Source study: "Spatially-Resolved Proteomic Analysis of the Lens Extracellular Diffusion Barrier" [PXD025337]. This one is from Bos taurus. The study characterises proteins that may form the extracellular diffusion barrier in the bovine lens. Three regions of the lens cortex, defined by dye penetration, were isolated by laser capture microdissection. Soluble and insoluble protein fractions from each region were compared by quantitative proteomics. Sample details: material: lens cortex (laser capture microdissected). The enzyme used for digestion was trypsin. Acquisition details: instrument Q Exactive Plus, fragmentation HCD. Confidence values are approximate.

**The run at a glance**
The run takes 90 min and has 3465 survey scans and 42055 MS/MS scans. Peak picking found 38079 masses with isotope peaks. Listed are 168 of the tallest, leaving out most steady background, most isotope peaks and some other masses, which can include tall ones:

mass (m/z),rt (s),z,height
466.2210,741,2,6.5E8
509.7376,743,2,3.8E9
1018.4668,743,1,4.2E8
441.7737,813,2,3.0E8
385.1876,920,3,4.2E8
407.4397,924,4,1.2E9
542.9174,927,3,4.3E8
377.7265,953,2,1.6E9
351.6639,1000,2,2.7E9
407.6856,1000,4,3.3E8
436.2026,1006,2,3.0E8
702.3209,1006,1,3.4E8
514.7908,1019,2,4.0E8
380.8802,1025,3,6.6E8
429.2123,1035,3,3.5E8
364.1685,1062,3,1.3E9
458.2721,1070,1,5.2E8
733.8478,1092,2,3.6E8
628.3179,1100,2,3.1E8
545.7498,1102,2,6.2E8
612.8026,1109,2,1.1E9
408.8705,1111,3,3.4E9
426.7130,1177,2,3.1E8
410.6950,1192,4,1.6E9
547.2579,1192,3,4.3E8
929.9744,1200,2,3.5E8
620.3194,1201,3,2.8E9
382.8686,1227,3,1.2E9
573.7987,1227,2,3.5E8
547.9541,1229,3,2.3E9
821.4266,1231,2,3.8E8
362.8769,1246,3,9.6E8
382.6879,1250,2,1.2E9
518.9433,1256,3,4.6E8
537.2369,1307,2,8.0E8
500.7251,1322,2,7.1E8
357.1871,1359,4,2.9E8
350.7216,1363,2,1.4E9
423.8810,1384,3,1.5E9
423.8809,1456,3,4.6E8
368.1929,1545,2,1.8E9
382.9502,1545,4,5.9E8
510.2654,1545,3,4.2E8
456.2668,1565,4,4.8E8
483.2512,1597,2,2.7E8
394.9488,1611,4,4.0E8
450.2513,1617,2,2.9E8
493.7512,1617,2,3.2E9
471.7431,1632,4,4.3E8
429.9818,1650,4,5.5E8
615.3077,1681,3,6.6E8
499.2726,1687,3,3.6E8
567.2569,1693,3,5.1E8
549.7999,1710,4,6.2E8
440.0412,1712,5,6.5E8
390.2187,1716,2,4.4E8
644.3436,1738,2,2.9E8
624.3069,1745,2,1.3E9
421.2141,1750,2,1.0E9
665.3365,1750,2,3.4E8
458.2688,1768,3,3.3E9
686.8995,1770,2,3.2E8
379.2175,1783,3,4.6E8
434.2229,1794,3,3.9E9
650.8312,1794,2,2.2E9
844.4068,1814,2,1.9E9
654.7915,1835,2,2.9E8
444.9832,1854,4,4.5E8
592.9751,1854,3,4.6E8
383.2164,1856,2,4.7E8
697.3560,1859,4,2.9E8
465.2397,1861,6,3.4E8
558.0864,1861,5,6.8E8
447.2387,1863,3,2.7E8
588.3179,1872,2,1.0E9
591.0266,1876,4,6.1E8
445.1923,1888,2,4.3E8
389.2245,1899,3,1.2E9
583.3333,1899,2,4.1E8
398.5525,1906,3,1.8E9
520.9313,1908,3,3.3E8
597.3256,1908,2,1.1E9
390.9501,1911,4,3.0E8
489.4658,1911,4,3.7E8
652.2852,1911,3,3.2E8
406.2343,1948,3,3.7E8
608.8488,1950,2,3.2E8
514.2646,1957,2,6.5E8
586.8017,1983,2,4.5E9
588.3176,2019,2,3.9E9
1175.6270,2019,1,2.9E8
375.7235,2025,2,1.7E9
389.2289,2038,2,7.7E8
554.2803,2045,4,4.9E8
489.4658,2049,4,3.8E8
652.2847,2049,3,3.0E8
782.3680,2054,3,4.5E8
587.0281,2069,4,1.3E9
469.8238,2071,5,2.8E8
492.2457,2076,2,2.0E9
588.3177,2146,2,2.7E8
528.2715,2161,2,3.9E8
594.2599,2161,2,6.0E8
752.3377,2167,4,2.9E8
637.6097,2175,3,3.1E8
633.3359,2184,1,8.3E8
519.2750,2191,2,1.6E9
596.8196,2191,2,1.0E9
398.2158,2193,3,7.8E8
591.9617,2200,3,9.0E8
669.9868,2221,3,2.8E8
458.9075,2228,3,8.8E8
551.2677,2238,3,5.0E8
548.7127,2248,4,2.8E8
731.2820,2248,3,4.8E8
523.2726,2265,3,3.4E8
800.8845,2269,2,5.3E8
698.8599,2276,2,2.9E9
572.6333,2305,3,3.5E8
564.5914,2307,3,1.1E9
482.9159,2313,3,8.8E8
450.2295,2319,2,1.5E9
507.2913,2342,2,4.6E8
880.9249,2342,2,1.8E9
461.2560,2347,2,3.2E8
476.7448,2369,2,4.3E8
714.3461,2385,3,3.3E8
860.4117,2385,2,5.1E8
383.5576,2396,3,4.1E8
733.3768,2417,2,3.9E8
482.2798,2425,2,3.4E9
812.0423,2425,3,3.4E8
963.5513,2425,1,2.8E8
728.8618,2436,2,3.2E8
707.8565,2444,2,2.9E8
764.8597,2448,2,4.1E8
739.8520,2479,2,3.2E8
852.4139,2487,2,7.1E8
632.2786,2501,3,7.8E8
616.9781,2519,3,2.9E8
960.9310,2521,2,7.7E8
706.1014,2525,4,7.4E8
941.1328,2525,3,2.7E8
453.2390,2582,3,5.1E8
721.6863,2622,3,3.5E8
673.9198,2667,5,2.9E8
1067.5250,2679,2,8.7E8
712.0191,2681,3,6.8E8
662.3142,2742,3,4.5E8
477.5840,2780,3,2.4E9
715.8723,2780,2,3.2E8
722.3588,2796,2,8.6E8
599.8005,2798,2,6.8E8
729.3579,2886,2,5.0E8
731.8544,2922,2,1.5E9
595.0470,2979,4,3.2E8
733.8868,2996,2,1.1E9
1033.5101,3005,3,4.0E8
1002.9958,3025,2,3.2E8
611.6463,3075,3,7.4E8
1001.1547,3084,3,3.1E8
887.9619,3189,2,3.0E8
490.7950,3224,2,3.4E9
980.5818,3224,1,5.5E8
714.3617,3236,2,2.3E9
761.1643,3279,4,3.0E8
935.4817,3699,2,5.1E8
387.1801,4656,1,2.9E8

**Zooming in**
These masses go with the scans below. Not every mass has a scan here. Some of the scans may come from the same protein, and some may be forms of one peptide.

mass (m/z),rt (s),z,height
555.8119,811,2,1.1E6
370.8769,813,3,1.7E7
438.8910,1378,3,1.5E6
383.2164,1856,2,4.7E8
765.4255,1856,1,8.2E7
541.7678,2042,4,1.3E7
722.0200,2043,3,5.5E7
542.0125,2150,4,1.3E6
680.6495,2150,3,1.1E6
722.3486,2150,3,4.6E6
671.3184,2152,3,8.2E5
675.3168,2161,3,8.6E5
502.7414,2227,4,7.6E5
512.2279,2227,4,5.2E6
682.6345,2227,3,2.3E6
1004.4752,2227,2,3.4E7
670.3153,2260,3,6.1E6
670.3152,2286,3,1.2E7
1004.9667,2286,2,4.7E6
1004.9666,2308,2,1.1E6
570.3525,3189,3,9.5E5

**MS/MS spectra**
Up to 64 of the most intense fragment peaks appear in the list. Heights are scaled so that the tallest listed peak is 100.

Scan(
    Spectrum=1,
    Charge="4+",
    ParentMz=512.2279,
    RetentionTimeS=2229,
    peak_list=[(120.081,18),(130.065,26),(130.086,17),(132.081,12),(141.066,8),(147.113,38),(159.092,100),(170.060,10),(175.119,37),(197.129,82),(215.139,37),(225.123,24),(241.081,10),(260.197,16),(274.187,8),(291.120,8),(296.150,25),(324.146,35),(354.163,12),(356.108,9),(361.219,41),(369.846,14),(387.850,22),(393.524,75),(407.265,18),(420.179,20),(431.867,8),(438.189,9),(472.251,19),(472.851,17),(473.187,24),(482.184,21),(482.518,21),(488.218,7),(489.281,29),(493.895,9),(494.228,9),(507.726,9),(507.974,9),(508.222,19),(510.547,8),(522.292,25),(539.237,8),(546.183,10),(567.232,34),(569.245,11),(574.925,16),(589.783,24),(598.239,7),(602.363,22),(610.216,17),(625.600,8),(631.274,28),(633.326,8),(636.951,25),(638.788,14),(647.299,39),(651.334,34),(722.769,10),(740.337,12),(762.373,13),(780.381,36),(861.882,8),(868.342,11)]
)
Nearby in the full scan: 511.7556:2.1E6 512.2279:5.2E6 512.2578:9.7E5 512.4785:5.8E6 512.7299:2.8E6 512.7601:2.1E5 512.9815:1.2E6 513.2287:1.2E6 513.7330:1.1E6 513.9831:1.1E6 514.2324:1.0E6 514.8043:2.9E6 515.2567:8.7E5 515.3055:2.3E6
Ions assigned: -
Candidate peptides: unknown

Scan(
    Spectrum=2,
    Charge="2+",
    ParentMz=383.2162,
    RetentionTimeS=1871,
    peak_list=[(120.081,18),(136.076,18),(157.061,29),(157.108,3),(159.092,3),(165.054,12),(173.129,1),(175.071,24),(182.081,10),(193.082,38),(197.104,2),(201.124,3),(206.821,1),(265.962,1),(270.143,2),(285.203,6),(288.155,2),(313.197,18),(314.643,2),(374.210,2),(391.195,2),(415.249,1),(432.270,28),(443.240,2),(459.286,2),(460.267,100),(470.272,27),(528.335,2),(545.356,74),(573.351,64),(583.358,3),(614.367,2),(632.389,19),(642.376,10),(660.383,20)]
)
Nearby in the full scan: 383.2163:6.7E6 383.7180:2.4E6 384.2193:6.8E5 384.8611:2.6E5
Ions assigned: 193.08 -> y2 +SS, 313.20 -> b3 +RGV, 460.27 -> b4 +F, 573.35 -> b5 +L, 660.38 -> b6 +S, 175.07 -> y2-H2O, 288.16 -> y3-H2O, 197.10 -> b2-NH3, 443.24 -> b4-NH3, 642.38 -> b6-H2O, 285.20 -> a3, 432.27 -> a4, 545.36 -> a5, 632.39 -> a6, 374.21 -> precursor-H2O 2+, 173.13 -> internal LS-CO, 201.12 -> internal LS, 120.08 -> F immonium
Candidate peptides:
1. RGVFLSS (confident, 99%)

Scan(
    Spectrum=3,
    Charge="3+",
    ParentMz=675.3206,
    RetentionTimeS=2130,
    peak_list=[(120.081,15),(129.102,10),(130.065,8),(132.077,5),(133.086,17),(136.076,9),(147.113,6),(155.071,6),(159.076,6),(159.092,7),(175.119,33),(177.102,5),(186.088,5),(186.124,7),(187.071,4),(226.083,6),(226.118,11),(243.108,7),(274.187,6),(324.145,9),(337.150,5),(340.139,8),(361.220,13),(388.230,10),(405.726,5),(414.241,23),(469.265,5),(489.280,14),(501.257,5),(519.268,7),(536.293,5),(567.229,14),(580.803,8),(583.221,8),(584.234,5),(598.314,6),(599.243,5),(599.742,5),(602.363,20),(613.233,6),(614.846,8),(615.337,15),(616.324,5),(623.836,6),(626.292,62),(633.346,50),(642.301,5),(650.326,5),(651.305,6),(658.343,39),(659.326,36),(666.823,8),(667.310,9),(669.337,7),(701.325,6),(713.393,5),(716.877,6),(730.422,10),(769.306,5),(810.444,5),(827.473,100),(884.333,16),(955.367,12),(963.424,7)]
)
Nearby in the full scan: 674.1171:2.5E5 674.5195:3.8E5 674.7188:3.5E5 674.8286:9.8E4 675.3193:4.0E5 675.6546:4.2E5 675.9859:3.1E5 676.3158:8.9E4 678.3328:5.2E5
Ions assigned: 175.12 -> y1 +R, 274.19 -> y2 +V, 361.22 -> y3 +S, 489.28 -> y4 +Q, 602.36 -> y5 +L, 730.42 -> y6 +Q, 827.47 -> y7 +P, 414.24 -> y7 2+, 324.15 -> b2 +HW, 567.23 -> b4 +NE, 769.31 -> b5 +W[Oxidation], 884.33 -> b6 +D, 955.37 -> b7 +A, 599.24 -> b9 2+ +NQ, 713.39 -> y6-NH3, 810.44 -> y7-NH3, 405.73 -> y7-NH3 2+, 469.27 -> y8-H2O 2+, 159.09 -> W immonium, 599.74 -> b9 2+ isotope
Candidate peptides:
1. HWNEW[Oxidation]DANQPQLQSVR (possible, 60%)
2. HW[Oxidation]NEWDANQPQLQSVR (unlikely, 10%)
3. H[Oxidation]WNEWDANQPQLQSVR (unlikely, 5%)
The site of the modification is ambiguous.

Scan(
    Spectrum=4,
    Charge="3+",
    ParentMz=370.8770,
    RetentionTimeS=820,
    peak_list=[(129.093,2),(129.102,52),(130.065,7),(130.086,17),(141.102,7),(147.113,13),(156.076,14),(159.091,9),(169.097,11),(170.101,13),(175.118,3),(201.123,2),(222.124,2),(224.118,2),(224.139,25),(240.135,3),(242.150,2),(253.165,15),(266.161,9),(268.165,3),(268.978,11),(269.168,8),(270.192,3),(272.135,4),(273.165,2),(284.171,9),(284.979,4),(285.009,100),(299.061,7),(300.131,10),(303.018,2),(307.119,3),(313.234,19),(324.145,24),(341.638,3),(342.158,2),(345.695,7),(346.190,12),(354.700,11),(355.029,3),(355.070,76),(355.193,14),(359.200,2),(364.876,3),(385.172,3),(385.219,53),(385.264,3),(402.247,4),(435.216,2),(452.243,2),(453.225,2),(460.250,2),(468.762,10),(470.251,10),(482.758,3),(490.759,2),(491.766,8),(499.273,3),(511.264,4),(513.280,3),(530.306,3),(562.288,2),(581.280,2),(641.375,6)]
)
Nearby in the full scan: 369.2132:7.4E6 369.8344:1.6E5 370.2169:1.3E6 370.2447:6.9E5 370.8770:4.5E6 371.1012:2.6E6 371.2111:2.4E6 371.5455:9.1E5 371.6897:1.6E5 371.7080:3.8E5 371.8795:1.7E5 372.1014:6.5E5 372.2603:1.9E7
Ions assigned: 147.11 -> y1 +K, 284.17 -> y2 +H, 470.25 -> y3 +W, 499.27 -> y7 2+, 270.19 -> b2 +IR, 385.22 -> b3 +D, 513.28 -> b4 +Q, 641.38 -> b5 +K, 482.76 -> b7 2+ +WH, 129.10 -> y1-H2O, 130.09 -> y1-NH3, 266.16 -> y2-H2O, 452.24 -> y3-H2O, 453.23 -> y3-NH3, 355.19 -> y5-NH3 2+, 490.76 -> y7-NH3 2+, 253.17 -> b2-NH3, 364.88 -> precursor-H2O 3+, 159.09 -> W immonium
Candidate peptides:
1. IRDQKWHK (confident, 99%)

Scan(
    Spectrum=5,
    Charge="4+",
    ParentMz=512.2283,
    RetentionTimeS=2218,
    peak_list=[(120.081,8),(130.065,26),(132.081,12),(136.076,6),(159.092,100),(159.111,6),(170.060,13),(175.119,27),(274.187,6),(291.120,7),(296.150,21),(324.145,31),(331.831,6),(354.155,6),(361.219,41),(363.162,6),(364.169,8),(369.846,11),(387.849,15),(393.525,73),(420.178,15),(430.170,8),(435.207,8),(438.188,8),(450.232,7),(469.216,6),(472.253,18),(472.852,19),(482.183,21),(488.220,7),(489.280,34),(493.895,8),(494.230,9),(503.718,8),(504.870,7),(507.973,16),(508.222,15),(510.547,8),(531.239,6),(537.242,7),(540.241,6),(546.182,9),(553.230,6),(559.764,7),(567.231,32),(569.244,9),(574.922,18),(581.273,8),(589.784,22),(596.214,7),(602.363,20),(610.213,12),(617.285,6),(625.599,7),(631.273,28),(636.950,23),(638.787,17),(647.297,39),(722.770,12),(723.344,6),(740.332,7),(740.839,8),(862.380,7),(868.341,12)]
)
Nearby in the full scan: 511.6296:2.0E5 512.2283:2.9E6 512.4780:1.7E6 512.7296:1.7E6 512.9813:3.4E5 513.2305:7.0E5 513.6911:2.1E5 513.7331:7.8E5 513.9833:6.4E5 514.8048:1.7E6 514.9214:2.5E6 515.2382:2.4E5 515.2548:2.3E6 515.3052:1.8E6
Ions assigned: -
Candidate peptides: none found

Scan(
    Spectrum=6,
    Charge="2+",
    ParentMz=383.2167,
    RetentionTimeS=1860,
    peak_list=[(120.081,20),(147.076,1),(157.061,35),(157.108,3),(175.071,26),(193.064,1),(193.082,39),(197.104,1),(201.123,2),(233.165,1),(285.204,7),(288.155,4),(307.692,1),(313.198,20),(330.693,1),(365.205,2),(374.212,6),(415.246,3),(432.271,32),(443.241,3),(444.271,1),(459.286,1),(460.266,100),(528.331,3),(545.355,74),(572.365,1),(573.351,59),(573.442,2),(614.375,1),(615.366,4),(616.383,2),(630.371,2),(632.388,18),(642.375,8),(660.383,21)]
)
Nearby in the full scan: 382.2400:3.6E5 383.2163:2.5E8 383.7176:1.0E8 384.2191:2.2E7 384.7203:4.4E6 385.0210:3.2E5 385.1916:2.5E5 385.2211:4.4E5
The same precursor as scan 2 and at about the same time. Recurring here: scan 2's b3, b4, b5, b6 and y2.
Ions assigned: 193.08 -> y2 +SS, 313.20 -> b3 +RGV, 460.27 -> b4 +F, 573.35 -> b5 +L, 660.38 -> b6 +S, 330.69 -> b6 2+, 175.07 -> y2-H2O, 288.16 -> y3-H2O, 197.10 -> b2-NH3, 443.24 -> b4-NH3, 642.38 -> b6-H2O, 285.20 -> a3, 432.27 -> a4, 545.36 -> a5, 632.39 -> a6, 374.21 -> precursor-H2O 2+, 201.12 -> internal LS, 120.08 -> F immonium
Candidate peptides:
1. RGVFLSS (confident, 98%)

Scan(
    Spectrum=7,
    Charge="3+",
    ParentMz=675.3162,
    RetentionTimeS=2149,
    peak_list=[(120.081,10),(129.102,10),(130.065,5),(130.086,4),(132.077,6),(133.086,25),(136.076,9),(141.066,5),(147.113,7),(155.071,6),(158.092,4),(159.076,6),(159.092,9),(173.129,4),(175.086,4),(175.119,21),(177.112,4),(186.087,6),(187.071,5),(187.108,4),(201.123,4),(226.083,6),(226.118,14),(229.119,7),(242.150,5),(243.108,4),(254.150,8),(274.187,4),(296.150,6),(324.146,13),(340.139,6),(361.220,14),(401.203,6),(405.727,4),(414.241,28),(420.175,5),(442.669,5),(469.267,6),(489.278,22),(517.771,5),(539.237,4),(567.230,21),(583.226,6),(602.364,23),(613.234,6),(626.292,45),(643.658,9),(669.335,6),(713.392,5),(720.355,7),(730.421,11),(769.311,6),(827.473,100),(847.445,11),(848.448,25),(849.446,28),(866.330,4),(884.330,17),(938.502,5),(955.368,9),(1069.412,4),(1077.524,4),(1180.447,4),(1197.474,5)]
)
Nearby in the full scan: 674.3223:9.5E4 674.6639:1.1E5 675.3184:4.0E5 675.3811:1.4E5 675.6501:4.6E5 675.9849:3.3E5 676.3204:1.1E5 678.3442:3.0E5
Ions assigned: 175.12 -> y1 +R, 274.19 -> y2 +V, 361.22 -> y3 +S, 489.28 -> y4 +Q, 602.36 -> y5 +L, 730.42 -> y6 +Q, 827.47 -> y7 +P, 414.24 -> y7 2+, 324.15 -> b2 +HW, 567.23 -> b4 +NE, 769.31 -> b5 +W[Oxidation], 884.33 -> b6 +D, 442.67 -> b6 2+, 955.37 -> b7 +A, 1069.41 -> b8 +N, 1197.47 -> b9 +Q, 158.09 -> y1-NH3, 713.39 -> y6-NH3, 405.73 -> y7-NH3 2+, 938.50 -> y8-NH3, 469.27 -> y8-H2O 2+, 720.36 -> y12-H2O 2+, 420.18 -> b3-H2O, 866.33 -> b6-H2O, 1180.45 -> b9-NH3, 296.15 -> a2, 539.24 -> a4, 159.08 -> internal DA-CO, 186.09 -> internal AN, 187.07 -> internal DA, 187.11 -> internal SV, 226.12 -> internal QP, 242.15 -> internal QL, 243.11 -> internal NQ, 159.09 -> W immonium
Candidate peptides:
1. HWNEW[Oxidation]DANQPQLQSVR (likely, 65%)

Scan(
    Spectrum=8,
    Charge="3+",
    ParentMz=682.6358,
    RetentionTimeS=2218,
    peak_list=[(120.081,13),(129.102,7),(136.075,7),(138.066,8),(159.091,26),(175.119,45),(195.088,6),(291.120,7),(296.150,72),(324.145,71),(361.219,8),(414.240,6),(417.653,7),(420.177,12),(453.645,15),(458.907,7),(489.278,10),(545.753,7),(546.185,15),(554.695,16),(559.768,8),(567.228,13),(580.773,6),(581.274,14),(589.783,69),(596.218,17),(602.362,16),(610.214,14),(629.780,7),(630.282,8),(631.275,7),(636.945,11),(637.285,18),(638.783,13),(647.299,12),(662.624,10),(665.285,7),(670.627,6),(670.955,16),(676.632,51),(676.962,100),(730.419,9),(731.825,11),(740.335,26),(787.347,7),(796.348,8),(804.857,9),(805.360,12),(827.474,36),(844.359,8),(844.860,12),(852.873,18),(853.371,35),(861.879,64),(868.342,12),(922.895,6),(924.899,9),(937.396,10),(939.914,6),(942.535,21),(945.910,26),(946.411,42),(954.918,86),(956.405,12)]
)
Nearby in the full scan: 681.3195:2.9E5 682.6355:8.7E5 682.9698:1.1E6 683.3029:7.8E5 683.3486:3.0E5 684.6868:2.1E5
Ions assigned: 175.12 -> y1 +R, 361.22 -> y3 +SV, 489.28 -> y4 +Q, 602.36 -> y5 +L, 730.42 -> y6 +Q, 827.47 -> y7 +P, 414.24 -> y7 2+, 647.30 -> y11 2+, 740.34 -> y12 2+ +W, 804.86 -> y13 2+ +E, 861.88 -> y14 2+ +N, 954.92 -> y15 2+ +W, 636.95 -> y15 3+, 324.15 -> b2 +HW, 567.23 -> b4 +NE, 453.65 -> b6 2+ +WD[Cation:Ca], 546.19 -> b8 2+ +AN, 610.21 -> b9 2+ +Q, 638.78 -> y11-NH3 2+, 731.83 -> y12-NH3 2+, 796.35 -> y13-NH3 2+, 852.87 -> y14-H2O 2+, 853.37 -> y14-NH3 2+, 945.91 -> y15-H2O 2+, 946.41 -> y15-NH3 2+, 420.18 -> b3-H2O, 296.15 -> a2, 676.63 -> precursor-H2O 3+, 676.96 -> precursor-NH3 3+, 159.09 -> W immonium, 805.36 -> y13 2+ isotope
Candidate peptides:
1. HWNEWDANQPQLQSVR, carrying a calcium ion in place of two protons (+37.947 Da) at an undetermined site (probable, 90%)

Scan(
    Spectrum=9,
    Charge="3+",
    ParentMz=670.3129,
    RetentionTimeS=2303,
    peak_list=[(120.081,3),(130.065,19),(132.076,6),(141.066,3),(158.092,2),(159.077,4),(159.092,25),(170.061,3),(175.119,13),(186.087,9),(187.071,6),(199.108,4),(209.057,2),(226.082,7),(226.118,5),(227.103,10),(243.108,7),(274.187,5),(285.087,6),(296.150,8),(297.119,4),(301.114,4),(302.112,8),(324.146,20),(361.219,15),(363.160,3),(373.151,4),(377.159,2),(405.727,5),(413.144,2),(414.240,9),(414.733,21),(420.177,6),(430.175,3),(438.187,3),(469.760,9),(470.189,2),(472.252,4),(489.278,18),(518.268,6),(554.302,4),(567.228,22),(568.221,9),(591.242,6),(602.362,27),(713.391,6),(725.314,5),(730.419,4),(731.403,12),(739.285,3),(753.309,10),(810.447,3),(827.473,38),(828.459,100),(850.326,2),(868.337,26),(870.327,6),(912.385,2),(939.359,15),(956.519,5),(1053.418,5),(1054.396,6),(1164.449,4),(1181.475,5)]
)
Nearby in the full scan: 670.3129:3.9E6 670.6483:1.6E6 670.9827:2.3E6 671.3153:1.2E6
Against scan 8, this peptide measures about 36.97 Da lighter. The peaks in common include that scan's b2, b4, y1, y3, y4 and y5.
Ions assigned: 175.12 -> y1 +R, 274.19 -> y2 +V, 361.22 -> y3 +S, 489.28 -> y4 +Q, 602.36 -> y5 +L, 731.40 -> y6 +Q[Deamidated], 828.46 -> y7 +P, 414.73 -> y7 2+, 956.52 -> y8 +Q, 324.15 -> b2 +HW, 438.19 -> b3 +N, 567.23 -> b4 +E, 753.31 -> b5 +W, 377.16 -> b5 2+, 868.34 -> b6 +D, 470.19 -> b7 2+ +A, 1053.42 -> b8 +N, 1181.48 -> b9 +Q, 591.24 -> b9 2+, 158.09 -> y1-NH3, 472.25 -> y4-NH3, 713.39 -> y6-H2O, 810.45 -> y7-H2O, 405.73 -> y7-H2O 2+, 469.76 -> y8-H2O 2+, 420.18 -> b3-H2O, 850.33 -> b6-H2O, 1164.45 -> b9-NH3, 296.15 -> a2, 725.31 -> a5, 159.08 -> internal DA-CO, 186.09 -> internal AN, 187.07 -> internal DA, 199.11 -> internal PQ[Deamidated]-CO, 226.12 -> internal QP, 227.10 -> internal PQ[Deamidated], 243.11 -> internal NQ, 301.11 -> internal DAN, 302.11 -> internal WD, 373.15 -> internal WDA, 430.18 -> internal WNE, 159.09 -> W immonium
Candidate peptides:
1. HWNEWDANQPQ[Deamidated]LQSVR (probable, 95%)

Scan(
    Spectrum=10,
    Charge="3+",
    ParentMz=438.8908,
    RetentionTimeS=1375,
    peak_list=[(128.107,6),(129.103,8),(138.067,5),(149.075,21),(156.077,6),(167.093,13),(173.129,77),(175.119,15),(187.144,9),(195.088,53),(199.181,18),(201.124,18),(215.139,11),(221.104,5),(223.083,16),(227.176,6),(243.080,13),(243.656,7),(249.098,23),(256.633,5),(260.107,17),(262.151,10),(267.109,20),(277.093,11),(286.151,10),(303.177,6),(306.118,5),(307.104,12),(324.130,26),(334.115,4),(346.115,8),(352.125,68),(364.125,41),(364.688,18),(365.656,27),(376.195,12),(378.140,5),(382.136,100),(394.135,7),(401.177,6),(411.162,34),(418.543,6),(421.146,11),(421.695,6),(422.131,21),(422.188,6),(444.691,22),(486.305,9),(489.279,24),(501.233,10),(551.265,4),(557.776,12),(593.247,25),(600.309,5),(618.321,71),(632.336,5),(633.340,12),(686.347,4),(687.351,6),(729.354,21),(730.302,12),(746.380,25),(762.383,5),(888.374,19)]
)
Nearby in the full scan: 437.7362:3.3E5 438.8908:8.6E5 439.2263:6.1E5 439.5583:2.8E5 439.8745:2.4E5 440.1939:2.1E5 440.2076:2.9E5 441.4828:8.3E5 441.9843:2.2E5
Ions assigned: 175.12 -> y1 +R, 593.25 -> y5, 730.30 -> y6 +H, 365.66 -> y6 2+, 401.18 -> y7 2+ +A, 888.37 -> y8 +S, 444.69 -> y8 2+, 501.23 -> y9 2+ +I, 557.78 -> y10 2+ +L, 201.12 -> b2 +TV, 173.13 -> a2
Candidate peptides:
1. TVLISAHGNSC[Carbamidomethyl]R (confident, 99%)

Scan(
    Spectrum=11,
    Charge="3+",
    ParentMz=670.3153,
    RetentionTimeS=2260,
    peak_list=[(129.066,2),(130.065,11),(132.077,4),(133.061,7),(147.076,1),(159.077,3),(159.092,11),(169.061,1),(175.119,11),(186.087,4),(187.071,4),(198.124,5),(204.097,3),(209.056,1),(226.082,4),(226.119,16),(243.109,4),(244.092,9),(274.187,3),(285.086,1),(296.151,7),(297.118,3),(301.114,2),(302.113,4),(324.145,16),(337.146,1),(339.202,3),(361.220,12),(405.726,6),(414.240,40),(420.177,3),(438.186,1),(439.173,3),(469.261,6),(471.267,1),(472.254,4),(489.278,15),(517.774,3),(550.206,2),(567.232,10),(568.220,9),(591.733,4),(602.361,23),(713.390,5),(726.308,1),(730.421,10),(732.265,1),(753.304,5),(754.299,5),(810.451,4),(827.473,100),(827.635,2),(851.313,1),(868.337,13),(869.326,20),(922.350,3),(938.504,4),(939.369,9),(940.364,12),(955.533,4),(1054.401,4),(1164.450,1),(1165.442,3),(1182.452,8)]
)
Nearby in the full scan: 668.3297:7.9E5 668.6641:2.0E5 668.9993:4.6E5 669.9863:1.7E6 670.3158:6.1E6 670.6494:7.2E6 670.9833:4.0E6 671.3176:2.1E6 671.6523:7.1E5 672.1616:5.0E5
Same precursor as scan 9. A modification may sit on another residue here, which would move the fragments between the two sites. Recurring here: that scan's b2, y1, y2, y3, y4 and y5.
Ions assigned: 175.12 -> y1 +R, 274.19 -> y2 +V, 361.22 -> y3 +S, 489.28 -> y4 +Q, 602.36 -> y5 +L, 730.42 -> y6 +Q, 827.47 -> y7 +P, 414.24 -> y7 2+, 955.53 -> y8 +Q, 324.15 -> b2 +HW, 439.17 -> b3 +N[Deamidated], 568.22 -> b4 +E, 754.30 -> b5 +W, 869.33 -> b6 +D, 940.36 -> b7 +A, 1054.40 -> b8 +N, 1182.45 -> b9 +Q, 591.73 -> b9 2+, 471.27 -> y4-H2O, 472.25 -> y4-NH3, 713.39 -> y6-NH3, 810.45 -> y7-NH3, 405.73 -> y7-NH3 2+, 938.50 -> y8-NH3, 469.26 -> y8-H2O 2+, 550.21 -> b4-H2O, 851.31 -> b6-H2O, 922.35 -> b7-H2O, 1164.45 -> b9-H2O, 1165.44 -> b9-NH3, 296.15 -> a2, 159.08 -> internal DA-CO, 186.09 -> internal AN, 187.07 -> internal DA, 198.12 -> internal QP-CO, 226.12 -> internal QP, 243.11 -> internal NQ, 301.11 -> internal DAN, 302.11 -> internal WN[Deamidated], 339.20 -> internal PQL, 159.09 -> W immonium
Candidate peptides:
1. HWN[Deamidated]EWDANQPQLQSVR (possible, 55%)
2. HWNEWDAN[Deamidated]QPQLQSVR (unlikely, 30%)
The site of the modification is ambiguous.

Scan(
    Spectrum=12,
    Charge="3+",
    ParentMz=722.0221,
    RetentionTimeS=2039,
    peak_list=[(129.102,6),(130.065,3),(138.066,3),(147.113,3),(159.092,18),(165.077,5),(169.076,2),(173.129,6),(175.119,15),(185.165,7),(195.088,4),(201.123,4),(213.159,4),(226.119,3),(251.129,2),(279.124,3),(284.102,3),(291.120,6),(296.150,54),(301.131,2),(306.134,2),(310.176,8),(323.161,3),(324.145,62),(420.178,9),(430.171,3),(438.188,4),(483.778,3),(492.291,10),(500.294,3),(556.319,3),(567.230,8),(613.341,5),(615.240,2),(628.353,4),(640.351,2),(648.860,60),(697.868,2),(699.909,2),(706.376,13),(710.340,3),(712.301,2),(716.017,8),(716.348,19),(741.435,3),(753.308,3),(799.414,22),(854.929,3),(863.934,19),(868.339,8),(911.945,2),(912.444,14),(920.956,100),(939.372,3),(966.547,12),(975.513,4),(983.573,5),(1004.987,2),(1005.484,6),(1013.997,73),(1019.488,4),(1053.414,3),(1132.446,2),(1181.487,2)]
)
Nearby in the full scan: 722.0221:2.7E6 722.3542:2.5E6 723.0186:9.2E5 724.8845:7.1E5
Relative to scan 8, this peptide measures about 118.16 Da heavier. Shared peaks include that scan's b2, b4 and y1. Moved by the same mass, divided by the ion's charge: scan 8's y11 2+ to 706.38 (y12 2+ here), y12 2+ to 799.41 (y13 2+ here), y13 2+ to 863.93 (y14 2+ here), y14 2+ to 920.96 (y15 2+ here), y15 2+ to 1014.00 (y16 2+ here).
Ions assigned: 175.12 -> y1 +R, 983.57 -> y8, 492.29 -> y8 2+, 556.32 -> y9 2+ +Q, 613.34 -> y10 2+ +N, 648.86 -> y11 2+ +A, 706.38 -> y12 2+ +D, 799.41 -> y13 2+ +W, 863.93 -> y14 2+ +E, 920.96 -> y15 2+ +N, 1014.00 -> y16 2+ +W, 324.15 -> b2 +HW, 438.19 -> b3 +N, 567.23 -> b4 +E, 753.31 -> b5 +W, 868.34 -> b6 +D, 939.37 -> b7 +A, 1053.41 -> b8 +N, 500.29 -> y4-NH3, 628.35 -> y5-NH3, 741.44 -> y6-NH3, 966.55 -> y8-NH3, 483.78 -> y8-NH3 2+, 640.35 -> y11-NH3 2+, 854.93 -> y14-H2O 2+, 911.95 -> y15-H2O 2+, 912.44 -> y15-NH3 2+, 1004.99 -> y16-H2O 2+, 1005.48 -> y16-NH3 2+, 306.13 -> b2-H2O, 420.18 -> b3-H2O, 296.15 -> a2, 716.02 -> precursor-H2O 3+, 716.35 -> precursor-NH3 3+, 226.12 -> internal QP, 301.13 -> internal WN, 430.17 -> internal WNE, 159.09 -> W immonium
Candidate peptides:
1. HWNEWDANQPQLQSVRR (confident, 99%)

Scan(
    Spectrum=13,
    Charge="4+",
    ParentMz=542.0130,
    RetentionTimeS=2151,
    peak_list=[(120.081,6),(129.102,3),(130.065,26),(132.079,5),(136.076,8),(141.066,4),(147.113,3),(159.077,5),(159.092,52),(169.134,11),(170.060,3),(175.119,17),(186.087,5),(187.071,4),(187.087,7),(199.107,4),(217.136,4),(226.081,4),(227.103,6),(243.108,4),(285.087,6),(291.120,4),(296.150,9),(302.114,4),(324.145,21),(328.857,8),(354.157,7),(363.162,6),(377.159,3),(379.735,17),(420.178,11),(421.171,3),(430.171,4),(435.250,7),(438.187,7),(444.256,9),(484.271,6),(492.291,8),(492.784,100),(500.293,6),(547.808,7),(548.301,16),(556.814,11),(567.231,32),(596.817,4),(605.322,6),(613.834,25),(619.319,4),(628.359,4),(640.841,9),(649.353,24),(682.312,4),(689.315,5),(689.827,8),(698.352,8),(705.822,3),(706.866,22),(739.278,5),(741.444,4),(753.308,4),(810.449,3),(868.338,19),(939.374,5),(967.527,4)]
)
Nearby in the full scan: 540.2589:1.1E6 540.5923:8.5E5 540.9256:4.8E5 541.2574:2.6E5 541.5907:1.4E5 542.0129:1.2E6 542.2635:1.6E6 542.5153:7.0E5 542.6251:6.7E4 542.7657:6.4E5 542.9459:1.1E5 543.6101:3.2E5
Compared with scan 12, the neutral mass is about 0.98 Da heavier. Recurring here: scan 12's b2, b3, b4, b5, b6, b7 and y1. Shifted by that mass, divided by the ion's charge: scan 12's y8 2+ to 492.78, y9 2+ to 556.81, y10 2+ to 613.83, y11 2+ to 649.35, y12 2+ to 706.87.
Ions assigned: 175.12 -> y1 +R, 379.74 -> y6 2+, 444.26 -> y7 2+ +Q[Deamidated], 492.78 -> y8 2+ +P, 328.86 -> y8 3+, 556.81 -> y9 2+ +Q, 613.83 -> y10 2+ +N, 649.35 -> y11 2+ +A, 706.87 -> y12 2+ +D, 324.15 -> b2 +HW, 438.19 -> b3 +N, 567.23 -> b4 +E, 753.31 -> b5 +W, 377.16 -> b5 2+, 868.34 -> b6 +D, 939.37 -> b7 +A, 500.29 -> y4-NH3, 628.36 -> y5-NH3, 741.44 -> y6-NH3, 435.25 -> y7-H2O 2+, 967.53 -> y8-NH3, 484.27 -> y8-NH3 2+, 547.81 -> y9-H2O 2+, 548.30 -> y9-NH3 2+, 605.32 -> y10-NH3 2+, 640.84 -> y11-NH3 2+, 698.35 -> y12-NH3 2+, 420.18 -> b3-H2O, 296.15 -> a2, 159.08 -> internal DA-CO, 186.09 -> internal AN, 187.07 -> internal DA, 199.11 -> internal PQ[Deamidated]-CO, 227.10 -> internal PQ[Deamidated], 243.11 -> internal NQ, 302.11 -> internal WD, 430.17 -> internal WNE, 159.09 -> W immonium
Candidate peptides:
1. HWNEWDANQPQ[Deamidated]LQSVRR (probable, 95%)

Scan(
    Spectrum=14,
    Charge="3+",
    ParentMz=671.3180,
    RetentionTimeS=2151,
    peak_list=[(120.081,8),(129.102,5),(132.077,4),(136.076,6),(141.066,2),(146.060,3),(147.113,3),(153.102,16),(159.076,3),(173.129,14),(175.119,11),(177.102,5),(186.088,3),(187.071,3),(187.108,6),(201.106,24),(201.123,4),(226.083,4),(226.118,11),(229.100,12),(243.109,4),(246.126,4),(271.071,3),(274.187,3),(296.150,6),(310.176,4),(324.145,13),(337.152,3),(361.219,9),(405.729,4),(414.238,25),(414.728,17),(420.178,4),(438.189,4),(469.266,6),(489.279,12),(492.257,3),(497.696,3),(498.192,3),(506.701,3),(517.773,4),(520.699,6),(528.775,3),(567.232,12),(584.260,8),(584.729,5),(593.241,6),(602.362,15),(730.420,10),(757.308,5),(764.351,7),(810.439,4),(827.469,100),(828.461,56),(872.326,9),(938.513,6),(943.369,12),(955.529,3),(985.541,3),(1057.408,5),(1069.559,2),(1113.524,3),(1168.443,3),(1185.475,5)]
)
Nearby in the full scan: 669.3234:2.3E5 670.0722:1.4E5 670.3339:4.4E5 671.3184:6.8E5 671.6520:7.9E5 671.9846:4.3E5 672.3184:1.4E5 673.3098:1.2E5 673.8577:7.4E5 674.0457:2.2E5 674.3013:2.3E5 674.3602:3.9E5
Compared with scan 9, this peptide measures about 3.02 Da heavier. The peaks in common include that scan's b2, b3, b4, y1, y2, y3, y4 and y5.
Ions assigned: 175.12 -> y1 +R, 274.19 -> y2 +V, 361.22 -> y3 +S, 489.28 -> y4 +Q, 602.36 -> y5 +L, 730.42 -> y6 +Q, 827.47 -> y7 +P, 414.24 -> y7 2+, 955.53 -> y8 +Q, 1069.56 -> y9 +N, 324.15 -> b2 +HW, 438.19 -> b3 +N, 567.23 -> b4 +E, 757.31 -> b5 +W[Trp->Kynurenin], 872.33 -> b6 +D, 943.37 -> b7 +A, 1057.41 -> b8 +N, 1185.48 -> b9 +Q, 593.24 -> b9 2+, 810.44 -> y7-NH3, 405.73 -> y7-NH3 2+, 938.51 -> y8-NH3, 469.27 -> y8-H2O 2+, 420.18 -> b3-H2O, 520.70 -> b8-NH3 2+, 1168.44 -> b9-NH3, 584.73 -> b9-NH3 2+, 296.15 -> a2, 159.08 -> internal DA-CO, 186.09 -> internal AN, 187.07 -> internal DA, 187.11 -> internal SV, 226.12 -> internal QP, 243.11 -> internal NQ
Candidate peptides:
1. HWNEW[Trp->Kynurenin]DANQPQLQSVR (probable, 90%)

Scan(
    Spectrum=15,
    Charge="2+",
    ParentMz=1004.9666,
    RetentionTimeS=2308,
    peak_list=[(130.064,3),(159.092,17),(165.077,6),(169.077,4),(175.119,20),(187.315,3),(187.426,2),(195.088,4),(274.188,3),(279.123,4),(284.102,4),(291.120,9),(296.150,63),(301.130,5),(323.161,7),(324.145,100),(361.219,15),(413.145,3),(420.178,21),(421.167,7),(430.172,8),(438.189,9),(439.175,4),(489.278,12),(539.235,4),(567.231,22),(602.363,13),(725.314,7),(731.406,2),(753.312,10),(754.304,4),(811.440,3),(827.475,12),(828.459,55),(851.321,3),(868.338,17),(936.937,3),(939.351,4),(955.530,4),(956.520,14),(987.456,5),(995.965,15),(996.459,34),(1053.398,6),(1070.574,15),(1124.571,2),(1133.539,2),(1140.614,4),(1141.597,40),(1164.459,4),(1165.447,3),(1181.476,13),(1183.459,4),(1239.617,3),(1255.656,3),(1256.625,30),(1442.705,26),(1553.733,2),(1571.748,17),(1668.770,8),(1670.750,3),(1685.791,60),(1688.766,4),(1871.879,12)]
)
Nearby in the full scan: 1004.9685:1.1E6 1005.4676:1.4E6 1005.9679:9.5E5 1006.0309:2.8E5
Same neutral mass as scan 9, in a different charge state and at about the same time. Shared peaks include scan 9's y1, y2, y3, y4, y5, y6, y7 and y8.
Ions assigned: 175.12 -> y1 +R, 274.19 -> y2 +V, 361.22 -> y3 +S, 489.28 -> y4 +Q, 602.36 -> y5 +L, 731.41 -> y6 +Q[Deamidated], 828.46 -> y7 +P, 956.52 -> y8 +Q, 1141.60 -> y10 +AN, 1256.63 -> y11 +D, 1442.71 -> y12 +W, 1571.75 -> y13 +E, 1685.79 -> y14 +N, 1871.88 -> y15 +W, 324.15 -> b2 +HW, 438.19 -> b3 +N, 567.23 -> b4 +E, 753.31 -> b5 +W, 868.34 -> b6 +D, 1181.48 -> b9 +ANQ, 1124.57 -> y10-NH3, 1553.73 -> y13-H2O, 1668.77 -> y14-NH3, 420.18 -> b3-H2O, 421.17 -> b3-NH3, 1164.46 -> b9-NH3, 296.15 -> a2, 539.24 -> a4, 725.31 -> a5, 995.97 -> precursor-H2O 2+, 996.46 -> precursor-NH3 2+, 301.13 -> internal WN, 430.17 -> internal WNE, 159.09 -> W immonium
Candidate peptides:
1. HWNEWDANQPQ[Deamidated]LQSVR (confident, 99%)

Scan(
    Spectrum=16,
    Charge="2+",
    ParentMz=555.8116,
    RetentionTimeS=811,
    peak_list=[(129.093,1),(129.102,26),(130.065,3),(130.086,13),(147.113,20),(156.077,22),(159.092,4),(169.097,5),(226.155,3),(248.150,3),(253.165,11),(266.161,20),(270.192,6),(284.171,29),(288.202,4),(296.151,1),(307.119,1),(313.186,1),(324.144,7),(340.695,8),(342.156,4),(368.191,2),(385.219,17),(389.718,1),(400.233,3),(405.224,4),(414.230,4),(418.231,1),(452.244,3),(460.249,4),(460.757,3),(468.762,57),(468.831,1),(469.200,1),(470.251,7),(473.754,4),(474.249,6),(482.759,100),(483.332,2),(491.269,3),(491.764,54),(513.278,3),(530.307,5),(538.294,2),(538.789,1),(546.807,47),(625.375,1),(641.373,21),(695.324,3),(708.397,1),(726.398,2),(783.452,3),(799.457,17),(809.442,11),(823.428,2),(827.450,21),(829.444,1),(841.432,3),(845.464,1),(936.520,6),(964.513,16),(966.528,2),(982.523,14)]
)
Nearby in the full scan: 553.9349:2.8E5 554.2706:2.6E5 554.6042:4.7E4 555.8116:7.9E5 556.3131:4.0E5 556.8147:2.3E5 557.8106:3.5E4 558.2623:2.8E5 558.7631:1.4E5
The same neutral mass as scan 4, at another charge and at about the same time. Recurring here: scan 4's b2, b3, b4, b5, b7 2+, y1, y2 and y3.
Ions assigned: 147.11 -> y1 +K, 284.17 -> y2 +H, 470.25 -> y3 +W, 726.40 -> y5 +QK, 841.43 -> y6 +D, 270.19 -> b2 +IR, 385.22 -> b3 +D, 513.28 -> b4 +Q, 641.37 -> b5 +K, 827.45 -> b6 +W, 414.23 -> b6 2+, 964.51 -> b7 +H, 482.76 -> b7 2+, 129.10 -> y1-H2O, 130.09 -> y1-NH3, 266.16 -> y2-H2O, 452.24 -> y3-H2O, 823.43 -> y6-H2O, 253.17 -> b2-NH3, 368.19 -> b3-NH3, 809.44 -> b6-H2O, 405.22 -> b6-H2O 2+, 473.75 -> b7-H2O 2+, 474.25 -> b7-NH3 2+, 799.46 -> a6, 936.52 -> a7, 546.81 -> precursor-H2O 2+, 296.15 -> internal WH-CO, 324.14 -> internal WH, 159.09 -> W immonium
Candidate peptides:
1. IRDQKWHK (confident, 99%)

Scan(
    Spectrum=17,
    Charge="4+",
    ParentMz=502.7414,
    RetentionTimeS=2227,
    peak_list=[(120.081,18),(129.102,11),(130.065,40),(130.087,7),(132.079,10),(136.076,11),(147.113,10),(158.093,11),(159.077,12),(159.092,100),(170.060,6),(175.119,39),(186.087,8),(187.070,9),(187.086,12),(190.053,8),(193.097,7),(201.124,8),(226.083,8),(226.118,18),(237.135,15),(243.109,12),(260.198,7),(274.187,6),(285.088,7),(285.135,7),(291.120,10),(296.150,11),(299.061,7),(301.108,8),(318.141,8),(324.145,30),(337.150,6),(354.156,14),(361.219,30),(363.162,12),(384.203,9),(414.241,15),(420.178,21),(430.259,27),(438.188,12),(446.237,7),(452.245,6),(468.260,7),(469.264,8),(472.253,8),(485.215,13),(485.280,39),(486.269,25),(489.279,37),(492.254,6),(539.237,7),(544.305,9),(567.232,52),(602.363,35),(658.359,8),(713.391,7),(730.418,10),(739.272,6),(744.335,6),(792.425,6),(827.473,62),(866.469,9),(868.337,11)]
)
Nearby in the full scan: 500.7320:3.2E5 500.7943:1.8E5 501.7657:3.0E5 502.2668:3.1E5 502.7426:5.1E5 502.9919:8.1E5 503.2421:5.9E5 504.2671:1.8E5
Relative to scan 9, this peptide measures about 0.98 Da lighter. Shared peaks include that scan's b3, b4, b6, y1, y2, y3, y4 and y5. Moved by the same mass, divided by the ion's charge: scan 9's y6 to 730.42, y7 to 827.47, y7 2+ to 414.24.
Ions assigned: 175.12 -> y1 +R, 274.19 -> y2 +V, 361.22 -> y3 +S, 489.28 -> y4 +Q, 602.36 -> y5 +L, 730.42 -> y6 +Q, 827.47 -> y7 +P, 414.24 -> y7 2+, 324.15 -> b2 +HW, 438.19 -> b3 +N, 567.23 -> b4 +E, 868.34 -> b6 +WD, 158.09 -> y1-NH3, 472.25 -> y4-NH3, 713.39 -> y6-NH3, 469.26 -> y8-H2O 2+, 420.18 -> b3-H2O, 296.15 -> a2, 539.24 -> a4, 159.08 -> internal DA-CO, 186.09 -> internal AN, 187.07 -> internal DA, 226.12 -> internal QP, 243.11 -> internal NQ, 159.09 -> W immonium
Candidate peptides:
1. HWNEWDANQPQLQSVR (confident, 99%)

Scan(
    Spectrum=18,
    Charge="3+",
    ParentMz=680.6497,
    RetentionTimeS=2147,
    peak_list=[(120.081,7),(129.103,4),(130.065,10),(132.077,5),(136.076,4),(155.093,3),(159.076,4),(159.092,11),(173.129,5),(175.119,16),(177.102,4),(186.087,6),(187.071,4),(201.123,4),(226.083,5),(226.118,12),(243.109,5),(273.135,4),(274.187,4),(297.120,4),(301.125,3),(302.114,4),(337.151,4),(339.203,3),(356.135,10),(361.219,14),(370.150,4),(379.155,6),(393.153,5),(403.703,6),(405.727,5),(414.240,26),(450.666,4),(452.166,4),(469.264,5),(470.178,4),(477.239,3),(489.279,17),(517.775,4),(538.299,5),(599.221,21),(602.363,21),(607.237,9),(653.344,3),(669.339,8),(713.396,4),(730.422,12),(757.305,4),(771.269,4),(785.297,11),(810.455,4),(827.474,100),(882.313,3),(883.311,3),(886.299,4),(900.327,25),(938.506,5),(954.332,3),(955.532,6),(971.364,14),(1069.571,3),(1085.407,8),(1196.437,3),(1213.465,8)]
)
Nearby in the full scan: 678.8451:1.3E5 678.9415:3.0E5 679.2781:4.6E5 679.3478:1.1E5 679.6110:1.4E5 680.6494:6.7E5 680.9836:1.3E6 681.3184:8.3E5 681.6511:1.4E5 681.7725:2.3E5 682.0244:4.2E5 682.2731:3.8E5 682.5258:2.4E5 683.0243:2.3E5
Compared with scan 17, the neutral mass is about 31.99 Da heavier. Recurring here: that scan's y1, y2, y3, y4, y5, y6, y7 and y7 2+. Shifted by that mass: that scan's b2 to 356.14, b3 to 470.18, b4 to 599.22, b6 to 900.33.
Ions assigned: 175.12 -> y1 +R, 274.19 -> y2 +V, 361.22 -> y3 +S, 489.28 -> y4 +Q, 602.36 -> y5 +L, 730.42 -> y6 +Q, 827.47 -> y7 +P, 414.24 -> y7 2+, 955.53 -> y8 +Q, 1069.57 -> y9 +N, 356.14 -> b2 +HW[Dioxidation], 470.18 -> b3 +N, 599.22 -> b4 +E, 785.30 -> b5 +W, 393.15 -> b5 2+, 900.33 -> b6 +D, 450.67 -> b6 2+, 971.36 -> b7 +A, 1085.41 -> b8 +N, 1213.47 -> b9 +Q, 607.24 -> b9 2+, 713.40 -> y6-NH3, 810.46 -> y7-NH3, 405.73 -> y7-NH3 2+, 938.51 -> y8-NH3, 469.26 -> y8-H2O 2+, 452.17 -> b3-H2O, 882.31 -> b6-H2O, 954.33 -> b7-NH3, 1196.44 -> b9-NH3, 757.31 -> a5, 159.08 -> internal DA-CO, 186.09 -> internal AN, 187.07 -> internal DA, 226.12 -> internal QP, 243.11 -> internal NQ, 302.11 -> internal WD, 339.20 -> internal PQL, 159.09 -> W immonium, 883.31 -> b6-H2O isotope
Candidate peptides:
1. HW[Dioxidation]NEWDANQPQLQSVR (probable, 90%)

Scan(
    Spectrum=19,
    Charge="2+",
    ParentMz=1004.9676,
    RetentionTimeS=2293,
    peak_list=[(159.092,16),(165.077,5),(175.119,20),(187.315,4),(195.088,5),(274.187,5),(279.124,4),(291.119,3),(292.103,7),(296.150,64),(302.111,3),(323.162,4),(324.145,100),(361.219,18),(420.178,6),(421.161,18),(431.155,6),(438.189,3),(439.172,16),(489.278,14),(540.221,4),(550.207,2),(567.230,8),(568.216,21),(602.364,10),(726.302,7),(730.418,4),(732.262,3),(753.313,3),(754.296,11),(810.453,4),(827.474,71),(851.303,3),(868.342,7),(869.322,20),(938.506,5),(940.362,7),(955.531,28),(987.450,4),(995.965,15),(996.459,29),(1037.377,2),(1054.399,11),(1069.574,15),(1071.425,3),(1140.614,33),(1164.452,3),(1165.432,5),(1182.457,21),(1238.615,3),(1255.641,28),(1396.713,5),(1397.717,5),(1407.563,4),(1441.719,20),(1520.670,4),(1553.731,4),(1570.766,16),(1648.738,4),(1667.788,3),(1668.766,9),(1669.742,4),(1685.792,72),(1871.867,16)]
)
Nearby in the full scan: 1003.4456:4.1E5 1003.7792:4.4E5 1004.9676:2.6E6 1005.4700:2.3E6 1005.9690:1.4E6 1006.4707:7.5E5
Same precursor as scan 15 and at about the same time. A modification may sit on another residue here, which would move the fragments between the two sites. Shared peaks include that scan's b2, y1, y2, y3, y4, y5, y14 and y15.
Ions assigned: 175.12 -> y1 +R, 274.19 -> y2 +V, 361.22 -> y3 +S, 489.28 -> y4 +Q, 602.36 -> y5 +L, 730.42 -> y6 +Q, 827.47 -> y7 +P, 955.53 -> y8 +Q, 1069.57 -> y9 +N, 1140.61 -> y10 +A, 1255.64 -> y11 +D, 1441.72 -> y12 +W, 1570.77 -> y13 +E, 1685.79 -> y14 +N[Deamidated], 1871.87 -> y15 +W, 324.15 -> b2 +HW, 439.17 -> b3 +N[Deamidated], 568.22 -> b4 +E, 754.30 -> b5 +W, 869.32 -> b6 +D, 940.36 -> b7 +A, 1054.40 -> b8 +N, 1182.46 -> b9 +Q, 1407.56 -> b11 +PQ, 1520.67 -> b12 +L, 810.45 -> y7-NH3, 938.51 -> y8-NH3, 1238.62 -> y11-NH3, 1553.73 -> y13-NH3, 1667.79 -> y14-H2O, 1668.77 -> y14-NH3, 421.16 -> b3-H2O, 550.21 -> b4-H2O, 851.30 -> b6-H2O, 1037.38 -> b8-NH3, 1164.45 -> b9-H2O, 1165.43 -> b9-NH3, 296.15 -> a2, 540.22 -> a4, 726.30 -> a5, 995.97 -> precursor-H2O 2+, 996.46 -> precursor-NH3 2+, 302.11 -> internal WN[Deamidated], 431.16 -> internal WN[Deamidated]E, 159.09 -> W immonium
Candidate peptides:
1. HWN[Deamidated]EWDANQPQLQSVR (confident, 98%)

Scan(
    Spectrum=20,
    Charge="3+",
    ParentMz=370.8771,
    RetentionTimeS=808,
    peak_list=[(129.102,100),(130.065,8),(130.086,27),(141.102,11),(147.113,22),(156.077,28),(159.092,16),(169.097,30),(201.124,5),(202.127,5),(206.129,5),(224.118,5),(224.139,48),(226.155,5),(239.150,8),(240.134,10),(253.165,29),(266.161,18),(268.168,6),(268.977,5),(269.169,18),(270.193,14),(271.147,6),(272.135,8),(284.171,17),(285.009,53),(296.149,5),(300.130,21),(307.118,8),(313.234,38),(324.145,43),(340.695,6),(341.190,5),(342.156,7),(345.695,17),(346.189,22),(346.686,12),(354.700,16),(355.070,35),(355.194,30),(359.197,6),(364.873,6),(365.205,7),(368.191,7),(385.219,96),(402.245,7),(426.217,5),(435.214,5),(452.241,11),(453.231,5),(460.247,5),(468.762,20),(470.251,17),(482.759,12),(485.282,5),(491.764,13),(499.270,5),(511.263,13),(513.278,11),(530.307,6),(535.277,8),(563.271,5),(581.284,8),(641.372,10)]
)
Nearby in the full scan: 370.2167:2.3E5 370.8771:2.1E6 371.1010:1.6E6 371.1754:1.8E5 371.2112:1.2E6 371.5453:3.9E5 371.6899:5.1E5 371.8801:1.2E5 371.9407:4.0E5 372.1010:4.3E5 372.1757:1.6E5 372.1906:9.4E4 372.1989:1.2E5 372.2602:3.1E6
Same precursor as scan 4 and at about the same time. The peaks in common include that scan's b3, b4, b5, b7 2+, y1, y2, y3 and y7 2+.
Ions assigned: 147.11 -> y1 +K, 284.17 -> y2 +H, 470.25 -> y3 +W, 499.27 -> y7 2+, 270.19 -> b2 +IR, 385.22 -> b3 +D, 513.28 -> b4 +Q, 641.37 -> b5 +K, 482.76 -> b7 2+ +WH, 129.10 -> y1-H2O, 130.09 -> y1-NH3, 266.16 -> y2-H2O, 452.24 -> y3-H2O, 355.19 -> y5-NH3 2+, 253.17 -> b2-NH3, 368.19 -> b3-NH3, 485.28 -> a4, 364.87 -> precursor-H2O 3+, 365.21 -> precursor-NH3 3+, 159.09 -> W immonium
Candidate peptides:
1. IRDQKWHK (confident, 99%)

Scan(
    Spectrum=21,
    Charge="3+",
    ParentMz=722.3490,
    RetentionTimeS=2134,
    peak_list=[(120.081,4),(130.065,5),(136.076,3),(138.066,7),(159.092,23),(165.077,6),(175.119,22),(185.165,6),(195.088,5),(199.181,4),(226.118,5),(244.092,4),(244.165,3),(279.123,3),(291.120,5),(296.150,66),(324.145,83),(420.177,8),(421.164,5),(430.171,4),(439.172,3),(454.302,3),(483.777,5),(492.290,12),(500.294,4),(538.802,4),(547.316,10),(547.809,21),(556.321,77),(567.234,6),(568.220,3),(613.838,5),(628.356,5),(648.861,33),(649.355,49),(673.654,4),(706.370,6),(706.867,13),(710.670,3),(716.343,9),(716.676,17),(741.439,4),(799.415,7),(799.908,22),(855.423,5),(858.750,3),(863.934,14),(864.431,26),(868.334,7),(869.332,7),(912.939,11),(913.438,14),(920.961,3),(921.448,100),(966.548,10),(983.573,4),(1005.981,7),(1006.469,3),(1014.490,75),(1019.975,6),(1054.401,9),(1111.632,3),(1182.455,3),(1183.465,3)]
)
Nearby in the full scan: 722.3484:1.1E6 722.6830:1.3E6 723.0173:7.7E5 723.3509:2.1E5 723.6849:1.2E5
Same neutral mass as scan 13, in a different charge state and at about the same time. A modification may sit on another residue here, which would move the fragments between the two sites. Shared peaks include that scan's b2, b4, b6, y1, y10 2+, y11 2+ and y12 2+.
Ions assigned: 175.12 -> y1 +R, 983.57 -> y8, 492.29 -> y8 2+, 1111.63 -> y9 +Q, 556.32 -> y9 2+, 613.84 -> y10 2+ +N[Deamidated], 649.36 -> y11 2+ +A, 706.87 -> y12 2+ +D, 799.91 -> y13 2+ +W, 864.43 -> y14 2+ +E, 921.45 -> y15 2+ +N, 1014.49 -> y16 2+ +W, 324.15 -> b2 +HW, 567.23 -> b4 +NE, 868.33 -> b6 +WD, 1054.40 -> b8 +AN[Deamidated], 1182.46 -> b9 +Q, 500.29 -> y4-NH3, 628.36 -> y5-NH3, 741.44 -> y6-NH3, 966.55 -> y8-NH3, 483.78 -> y8-NH3 2+, 547.32 -> y9-H2O 2+, 547.81 -> y9-NH3 2+, 855.42 -> y14-H2O 2+, 912.94 -> y15-NH3 2+, 1005.98 -> y16-NH3 2+, 420.18 -> b3-H2O, 421.16 -> b3-NH3, 296.15 -> a2, 716.34 -> precursor-H2O 3+, 716.68 -> precursor-NH3 3+, 226.12 -> internal QP, 244.09 -> internal NE, 430.17 -> internal WNE, 159.09 -> W immonium, 869.33 -> b6 isotope, 913.44 -> y15-NH3 2+ isotope, 1183.47 -> b9 isotope
Candidate peptides:
1. HWNEWDAN[Deamidated]QPQLQSVRR (confident, 99%)

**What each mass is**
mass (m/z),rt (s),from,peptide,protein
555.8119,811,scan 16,IRDQKWHK,CRYBB3
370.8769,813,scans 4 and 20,IRDQKWHK,CRYBB3
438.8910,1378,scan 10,TVLISAHGNSC[Carbamidomethyl]R,a variant or close relative of BPGM
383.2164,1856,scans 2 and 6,RGVFLSS,CRYBB3
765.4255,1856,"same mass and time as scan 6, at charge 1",RGVFLSS,CRYBB3
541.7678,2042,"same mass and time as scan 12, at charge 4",HWNEWDANQPQLQSVRR,CRYBB3
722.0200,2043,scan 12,HWNEWDANQPQLQSVRR,CRYBB3
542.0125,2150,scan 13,HWNEWDANQPQ[Deamidated]LQSVRR,CRYBB3
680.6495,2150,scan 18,HW[Dioxidation]NEWDANQPQLQSVR,CRYBB3
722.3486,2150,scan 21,HWNEWDAN[Deamidated]QPQLQSVRR,CRYBB3
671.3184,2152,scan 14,HWNEW[Trp->Kynurenin]DANQPQLQSVR,CRYBB3
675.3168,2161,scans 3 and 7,HWNEW[Oxidation]DANQPQLQSVR (uncertain),"CRYBB3, if the peptide is right"
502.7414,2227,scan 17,HWNEWDANQPQLQSVR,CRYBB3
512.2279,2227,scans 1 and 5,unlabelled,-
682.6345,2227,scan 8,HWNEWDANQPQLQSVR with a calcium ion in place of two protons (+37.947 Da) (unlocalised),CRYBB3
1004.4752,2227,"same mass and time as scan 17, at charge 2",HWNEWDANQPQLQSVR,CRYBB3
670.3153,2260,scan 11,HWN[Deamidated]EWDANQPQLQSVR (site uncertain),CRYBB3
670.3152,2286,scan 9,HWNEWDANQPQ[Deamidated]LQSVR,CRYBB3
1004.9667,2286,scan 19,HWN[Deamidated]EWDANQPQLQSVR,CRYBB3
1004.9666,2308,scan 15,HWNEWDANQPQ[Deamidated]LQSVR,CRYBB3
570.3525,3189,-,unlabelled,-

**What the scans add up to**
- Scans 2, 4, 6, 8, 9, 11, 12, 13, 14, 15, 16, 17, 18, 19, 20 and 21: 4 peptides of Beta-crystallin B3 (CRYBB3, P19141). These scans cover residues 180-211 of its 211 residues. Scans 3 and 7 may belong here too.